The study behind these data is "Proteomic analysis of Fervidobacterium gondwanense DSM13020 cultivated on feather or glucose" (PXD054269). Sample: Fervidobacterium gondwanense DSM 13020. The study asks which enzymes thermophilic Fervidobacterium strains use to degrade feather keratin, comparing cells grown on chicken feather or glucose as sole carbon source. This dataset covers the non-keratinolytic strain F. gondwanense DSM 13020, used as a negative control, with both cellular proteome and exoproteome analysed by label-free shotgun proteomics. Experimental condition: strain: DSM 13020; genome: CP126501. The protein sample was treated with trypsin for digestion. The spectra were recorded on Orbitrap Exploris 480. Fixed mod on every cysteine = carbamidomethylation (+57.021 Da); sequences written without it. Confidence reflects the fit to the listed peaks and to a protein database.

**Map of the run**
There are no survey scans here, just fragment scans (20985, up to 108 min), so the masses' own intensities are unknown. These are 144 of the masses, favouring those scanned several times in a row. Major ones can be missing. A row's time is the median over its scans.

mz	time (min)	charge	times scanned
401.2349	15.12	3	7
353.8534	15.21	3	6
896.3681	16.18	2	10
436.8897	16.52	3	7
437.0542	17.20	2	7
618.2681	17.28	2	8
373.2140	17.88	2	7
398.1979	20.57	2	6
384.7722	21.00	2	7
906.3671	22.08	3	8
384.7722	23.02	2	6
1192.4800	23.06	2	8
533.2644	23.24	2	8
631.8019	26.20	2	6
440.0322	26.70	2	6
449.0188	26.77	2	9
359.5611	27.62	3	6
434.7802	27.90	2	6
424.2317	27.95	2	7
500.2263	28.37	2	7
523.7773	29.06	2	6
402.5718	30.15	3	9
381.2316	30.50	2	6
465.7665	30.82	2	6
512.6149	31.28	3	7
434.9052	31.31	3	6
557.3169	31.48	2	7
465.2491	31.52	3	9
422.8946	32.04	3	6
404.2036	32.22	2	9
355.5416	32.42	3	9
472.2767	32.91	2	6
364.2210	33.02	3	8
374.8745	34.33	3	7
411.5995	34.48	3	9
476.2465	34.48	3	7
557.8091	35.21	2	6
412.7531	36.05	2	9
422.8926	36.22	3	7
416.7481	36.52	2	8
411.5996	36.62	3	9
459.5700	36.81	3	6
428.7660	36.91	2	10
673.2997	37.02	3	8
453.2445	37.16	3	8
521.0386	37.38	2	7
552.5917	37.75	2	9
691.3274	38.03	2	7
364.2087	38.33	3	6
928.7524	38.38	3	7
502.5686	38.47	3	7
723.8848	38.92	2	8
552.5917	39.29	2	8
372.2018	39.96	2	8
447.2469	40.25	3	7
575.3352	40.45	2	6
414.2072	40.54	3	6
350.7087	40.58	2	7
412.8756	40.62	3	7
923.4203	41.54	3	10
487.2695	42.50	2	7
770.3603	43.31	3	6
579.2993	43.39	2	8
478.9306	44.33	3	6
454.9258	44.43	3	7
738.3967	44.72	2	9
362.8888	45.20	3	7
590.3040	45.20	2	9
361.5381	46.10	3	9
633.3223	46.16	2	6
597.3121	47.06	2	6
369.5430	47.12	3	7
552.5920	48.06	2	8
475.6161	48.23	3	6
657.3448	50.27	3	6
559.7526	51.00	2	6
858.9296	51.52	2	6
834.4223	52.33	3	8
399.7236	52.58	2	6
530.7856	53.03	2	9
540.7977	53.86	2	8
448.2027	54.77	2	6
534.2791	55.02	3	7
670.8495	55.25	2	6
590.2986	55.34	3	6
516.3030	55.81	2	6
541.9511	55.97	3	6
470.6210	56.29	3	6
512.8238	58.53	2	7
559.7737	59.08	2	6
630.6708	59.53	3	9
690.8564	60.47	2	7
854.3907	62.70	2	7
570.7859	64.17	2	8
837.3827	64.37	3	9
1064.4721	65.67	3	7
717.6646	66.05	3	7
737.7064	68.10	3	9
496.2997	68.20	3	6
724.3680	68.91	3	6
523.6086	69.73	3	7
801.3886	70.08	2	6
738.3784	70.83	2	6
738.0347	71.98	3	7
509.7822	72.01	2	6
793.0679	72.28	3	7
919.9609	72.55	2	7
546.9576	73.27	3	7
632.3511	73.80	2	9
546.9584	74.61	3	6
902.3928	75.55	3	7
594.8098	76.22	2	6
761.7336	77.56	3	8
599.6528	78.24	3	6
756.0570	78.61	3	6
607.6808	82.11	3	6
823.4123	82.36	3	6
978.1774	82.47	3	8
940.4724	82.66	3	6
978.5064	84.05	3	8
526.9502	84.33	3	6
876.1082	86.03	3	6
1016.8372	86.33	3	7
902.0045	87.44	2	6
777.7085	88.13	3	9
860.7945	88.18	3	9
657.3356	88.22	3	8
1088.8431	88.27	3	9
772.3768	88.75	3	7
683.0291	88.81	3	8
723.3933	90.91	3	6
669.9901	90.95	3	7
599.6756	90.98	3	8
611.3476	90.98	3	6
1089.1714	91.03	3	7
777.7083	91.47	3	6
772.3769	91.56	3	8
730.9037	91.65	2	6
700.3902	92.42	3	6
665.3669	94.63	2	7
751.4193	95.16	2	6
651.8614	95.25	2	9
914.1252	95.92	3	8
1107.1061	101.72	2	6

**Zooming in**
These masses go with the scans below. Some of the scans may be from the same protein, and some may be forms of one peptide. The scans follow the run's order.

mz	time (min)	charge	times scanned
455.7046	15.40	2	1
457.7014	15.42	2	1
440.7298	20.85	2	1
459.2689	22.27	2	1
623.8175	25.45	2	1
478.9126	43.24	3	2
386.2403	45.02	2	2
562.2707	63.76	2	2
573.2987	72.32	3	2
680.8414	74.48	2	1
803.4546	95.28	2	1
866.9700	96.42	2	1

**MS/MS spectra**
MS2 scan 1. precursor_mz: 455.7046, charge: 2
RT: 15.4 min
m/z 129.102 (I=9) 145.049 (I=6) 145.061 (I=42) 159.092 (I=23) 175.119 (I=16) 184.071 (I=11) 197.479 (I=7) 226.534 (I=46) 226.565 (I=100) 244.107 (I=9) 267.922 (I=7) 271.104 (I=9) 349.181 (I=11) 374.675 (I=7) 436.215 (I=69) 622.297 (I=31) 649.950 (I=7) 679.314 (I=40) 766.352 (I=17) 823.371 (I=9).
Fragment assignments: {"y1 +R": 175.119, "y3 +SS": 349.181, "y4 +S": 436.215, "y5 +W": 622.297, "y6 +G": 679.314, "y7 +S": 766.352, "y8 +G": 823.371, "b2 +SG": 145.061, "y7-H2O++": 374.675, "b4-H2O": 271.104, "internal-GW": 244.107, "Imm-W": 159.092}
Best candidate: SGSGWSSSR
Confidence in the match: confident

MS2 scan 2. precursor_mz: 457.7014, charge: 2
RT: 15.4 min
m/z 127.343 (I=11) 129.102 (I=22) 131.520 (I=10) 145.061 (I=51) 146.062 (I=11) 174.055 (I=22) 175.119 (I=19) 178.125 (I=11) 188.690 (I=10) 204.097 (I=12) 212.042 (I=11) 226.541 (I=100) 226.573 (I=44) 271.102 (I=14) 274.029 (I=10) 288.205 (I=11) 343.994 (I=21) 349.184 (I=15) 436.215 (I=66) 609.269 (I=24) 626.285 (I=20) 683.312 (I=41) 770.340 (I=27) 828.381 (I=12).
Against scan 1, this peptide measures about 3.99 Da heavier. Shared peaks include that scan's b2, y1, y3 and y4. Shifted by that mass: that scan's y5 to 626.285, y6 to 683.312, y7 to 770.340.
Fragment assignments: {"y1 +R": 175.119, "y3 +SS": 349.184, "y4 +S": 436.215, "y5 +W[Trp->Kynurenin]": 626.285, "y6 +G": 683.312, "y7 +S": 770.340, "b2 +SG": 145.061, "y5-NH3": 609.269, "b4-H2O": 271.102, "a3": 204.097}
Best candidate: SGSGW[Trp->Kynurenin]SSSR
Confidence in the match: fairly confident

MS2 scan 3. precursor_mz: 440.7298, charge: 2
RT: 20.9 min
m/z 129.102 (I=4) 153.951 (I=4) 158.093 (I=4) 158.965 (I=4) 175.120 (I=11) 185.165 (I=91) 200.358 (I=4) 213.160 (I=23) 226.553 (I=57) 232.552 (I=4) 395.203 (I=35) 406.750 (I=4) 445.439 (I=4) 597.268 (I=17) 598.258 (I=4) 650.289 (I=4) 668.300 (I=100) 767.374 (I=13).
Fragment assignments: {"y1 +R": 175.120, "y3 +GY": 395.203, "y5 +SD": 597.268, "y6 +A": 668.300, "y7 +V": 767.374, "b2 +LV": 213.160, "y1-NH3": 158.093, "y6-H2O": 650.289, "a2": 185.165}
Best candidate: LVASDGYR
Confidence in the match: confident

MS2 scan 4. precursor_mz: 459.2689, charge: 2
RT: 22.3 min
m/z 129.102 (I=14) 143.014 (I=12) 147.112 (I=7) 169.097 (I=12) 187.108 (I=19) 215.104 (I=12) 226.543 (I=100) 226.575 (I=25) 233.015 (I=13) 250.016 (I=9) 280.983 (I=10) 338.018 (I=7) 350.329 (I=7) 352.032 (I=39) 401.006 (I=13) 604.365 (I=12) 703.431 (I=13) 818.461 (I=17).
Fragment assignments: none made
Best candidate: unknown

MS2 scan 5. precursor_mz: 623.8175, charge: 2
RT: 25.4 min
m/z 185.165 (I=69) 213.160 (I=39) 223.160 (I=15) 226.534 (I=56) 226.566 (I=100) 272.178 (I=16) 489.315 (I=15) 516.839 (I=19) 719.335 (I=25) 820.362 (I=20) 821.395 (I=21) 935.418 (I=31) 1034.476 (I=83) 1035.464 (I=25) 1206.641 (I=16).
Fragment assignments: {"y6": 719.335, "y8 +DT": 935.418, "y9 +V": 1034.476, "b2 +VI": 213.160, "a2": 185.165}
Best candidate: VIVDTSEEQAR
Confidence in the match: fairly confident

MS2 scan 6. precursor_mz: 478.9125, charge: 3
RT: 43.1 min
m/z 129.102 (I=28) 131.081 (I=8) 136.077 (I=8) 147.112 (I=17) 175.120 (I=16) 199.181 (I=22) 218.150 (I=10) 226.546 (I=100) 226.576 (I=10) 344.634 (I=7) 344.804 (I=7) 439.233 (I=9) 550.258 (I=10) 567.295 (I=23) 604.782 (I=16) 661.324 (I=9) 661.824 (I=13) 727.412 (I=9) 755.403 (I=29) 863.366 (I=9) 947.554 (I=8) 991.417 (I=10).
Fragment assignments: none made
Best candidate: none found

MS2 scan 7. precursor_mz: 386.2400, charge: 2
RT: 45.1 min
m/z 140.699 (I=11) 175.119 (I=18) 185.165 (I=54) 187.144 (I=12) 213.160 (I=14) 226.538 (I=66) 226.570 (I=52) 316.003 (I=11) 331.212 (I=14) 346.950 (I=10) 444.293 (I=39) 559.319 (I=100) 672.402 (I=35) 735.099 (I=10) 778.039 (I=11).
Fragment assignments: {"y1 +R": 175.119, "y3 +GV": 331.212, "y4 +L": 444.293, "y5 +D": 559.319, "y6 +L": 672.402, "b2 +VL": 213.160, "a2": 185.165}
Best candidate: VLDLGVR
Confidence in the match: confident

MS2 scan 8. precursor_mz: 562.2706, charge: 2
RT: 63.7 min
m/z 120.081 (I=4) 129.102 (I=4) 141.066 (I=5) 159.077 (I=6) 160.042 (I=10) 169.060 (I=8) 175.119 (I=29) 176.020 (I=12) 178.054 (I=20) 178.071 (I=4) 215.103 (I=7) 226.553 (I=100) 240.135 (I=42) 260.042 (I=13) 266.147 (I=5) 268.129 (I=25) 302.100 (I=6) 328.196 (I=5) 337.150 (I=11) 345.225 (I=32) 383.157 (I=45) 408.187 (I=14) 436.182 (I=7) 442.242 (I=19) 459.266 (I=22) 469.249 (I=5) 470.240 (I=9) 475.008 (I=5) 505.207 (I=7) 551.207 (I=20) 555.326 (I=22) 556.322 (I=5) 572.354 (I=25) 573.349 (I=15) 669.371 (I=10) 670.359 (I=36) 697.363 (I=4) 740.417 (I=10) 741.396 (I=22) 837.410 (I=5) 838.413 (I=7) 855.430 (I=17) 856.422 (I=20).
Fragment assignments: none made
Best candidate: no reliable match

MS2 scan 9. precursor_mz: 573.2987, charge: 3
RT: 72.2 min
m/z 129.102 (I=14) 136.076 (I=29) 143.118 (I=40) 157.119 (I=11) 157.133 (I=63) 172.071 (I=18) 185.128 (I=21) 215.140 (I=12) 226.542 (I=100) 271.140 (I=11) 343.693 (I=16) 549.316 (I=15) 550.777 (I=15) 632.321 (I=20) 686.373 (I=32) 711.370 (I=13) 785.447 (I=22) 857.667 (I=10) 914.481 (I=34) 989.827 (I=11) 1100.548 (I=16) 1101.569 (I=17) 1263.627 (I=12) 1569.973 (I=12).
Fragment assignments: {"y5": 549.316, "y6 +H": 686.373, "y6++": 343.693, "y7 +V": 785.447, "y8 +E": 914.481, "y9 +W": 1100.548, "y9++": 550.777, "y10 +Y": 1263.627, "y10++": 632.321, "b2 +AL": 185.128, "a2": 157.133, "internal-NG": 172.071, "internal-NGV": 271.140, "Imm-Y": 136.076}
Best candidate: ALNGVYWEVHGGFLR
Confidence in the match: confident

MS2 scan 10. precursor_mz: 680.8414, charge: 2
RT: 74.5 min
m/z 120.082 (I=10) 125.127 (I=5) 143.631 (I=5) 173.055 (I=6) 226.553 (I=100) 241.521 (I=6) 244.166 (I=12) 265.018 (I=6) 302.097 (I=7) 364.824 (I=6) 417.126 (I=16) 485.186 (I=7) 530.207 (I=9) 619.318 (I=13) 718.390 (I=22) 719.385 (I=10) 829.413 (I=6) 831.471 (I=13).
Fragment assignments: {"y2 +PK": 244.166, "y5 +NFN": 619.318, "y6 +V": 718.390, "y7 +I": 831.471, "b2 +DG": 173.055, "b3 +E": 302.097, "b4 +D": 417.126, "b5 +L": 530.207, "Imm-F": 120.082}
Best candidate: DGEDLIVNFNPK
Confidence in the match: confident

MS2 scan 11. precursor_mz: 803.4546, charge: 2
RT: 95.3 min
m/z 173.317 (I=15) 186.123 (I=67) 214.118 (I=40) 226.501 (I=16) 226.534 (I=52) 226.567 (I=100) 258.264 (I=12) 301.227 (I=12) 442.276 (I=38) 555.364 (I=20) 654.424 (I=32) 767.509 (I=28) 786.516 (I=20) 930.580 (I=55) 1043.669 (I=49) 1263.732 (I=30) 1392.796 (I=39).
Fragment assignments: {"y4": 442.276, "y5 +L": 555.364, "y6 +V": 654.424, "y7 +I": 767.509, "y8 +Y": 930.580, "y9 +I": 1043.669, "y11 +GY": 1263.732, "y12 +E": 1392.796, "b2 +NV": 214.118, "a2": 186.123}
Best candidate: NVEGYIYIVLPVRA
Confidence in the match: confident

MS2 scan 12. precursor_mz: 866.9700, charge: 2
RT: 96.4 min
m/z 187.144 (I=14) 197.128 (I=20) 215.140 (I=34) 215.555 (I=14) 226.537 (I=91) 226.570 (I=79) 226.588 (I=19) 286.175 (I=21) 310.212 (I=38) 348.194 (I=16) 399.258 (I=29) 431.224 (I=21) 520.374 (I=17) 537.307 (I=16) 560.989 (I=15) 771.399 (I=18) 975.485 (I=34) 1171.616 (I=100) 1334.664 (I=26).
Fragment assignments: {"y5": 537.307, "y7 +SF": 771.399, "y9 +FG": 975.485, "y11 +PV": 1171.616, "y12 +Y": 1334.664, "b2 +LT": 215.140, "b4 +IA": 399.258, "y3-NH3": 286.175, "b2-H2O": 197.128, "b3-H2O": 310.212, "a2": 187.144, "internal-AYPV": 431.224}
Best candidate: LTIAYPVFGSFYAGVK
Confidence in the match: fairly confident

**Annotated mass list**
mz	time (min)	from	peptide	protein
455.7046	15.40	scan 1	SGSGWSSSR	-
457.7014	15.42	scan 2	SGSGW[Trp->Kynurenin]SSSR	-
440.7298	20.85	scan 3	LVASDGYR	Beta sliding clamp (A0A1M7SPJ5)
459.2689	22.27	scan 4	unassigned	-
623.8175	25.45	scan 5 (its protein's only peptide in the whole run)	VIVDTSEEQAR	adenosylhomocysteine nucleosidase (A0A1M7T2G0) (rests on one peptide)
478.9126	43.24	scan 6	unassigned	-
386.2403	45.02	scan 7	VLDLGVR	Uncharacterized protein (A0A1M7SEK9)
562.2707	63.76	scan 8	unassigned	-
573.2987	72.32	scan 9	ALNGVYWEVHGGFLR	Beta sliding clamp (A0A1M7SPJ5)
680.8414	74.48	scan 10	DGEDLIVNFNPK	Beta sliding clamp (A0A1M7SPJ5)
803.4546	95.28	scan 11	NVEGYIYIVLPVRA	Beta sliding clamp (A0A1M7SPJ5)
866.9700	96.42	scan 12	LTIAYPVFGSFYAGVK	Uncharacterized protein (A0A1M7SEK9)

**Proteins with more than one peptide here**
- Scans 3, 9, 10 and 11: 4 peptides of Beta sliding clamp (SAMN02745226_01114, A0A1M7SPJ5). These scans cover residues 155-177, 312-323 and 354-367 of its 367 residues.
- Scans 7 and 12: 2 peptides of Uncharacterized protein (SAMN02745226_00826, A0A1M7SEK9). These scans cover residues 127-133 and 352-367 of its 387 residues.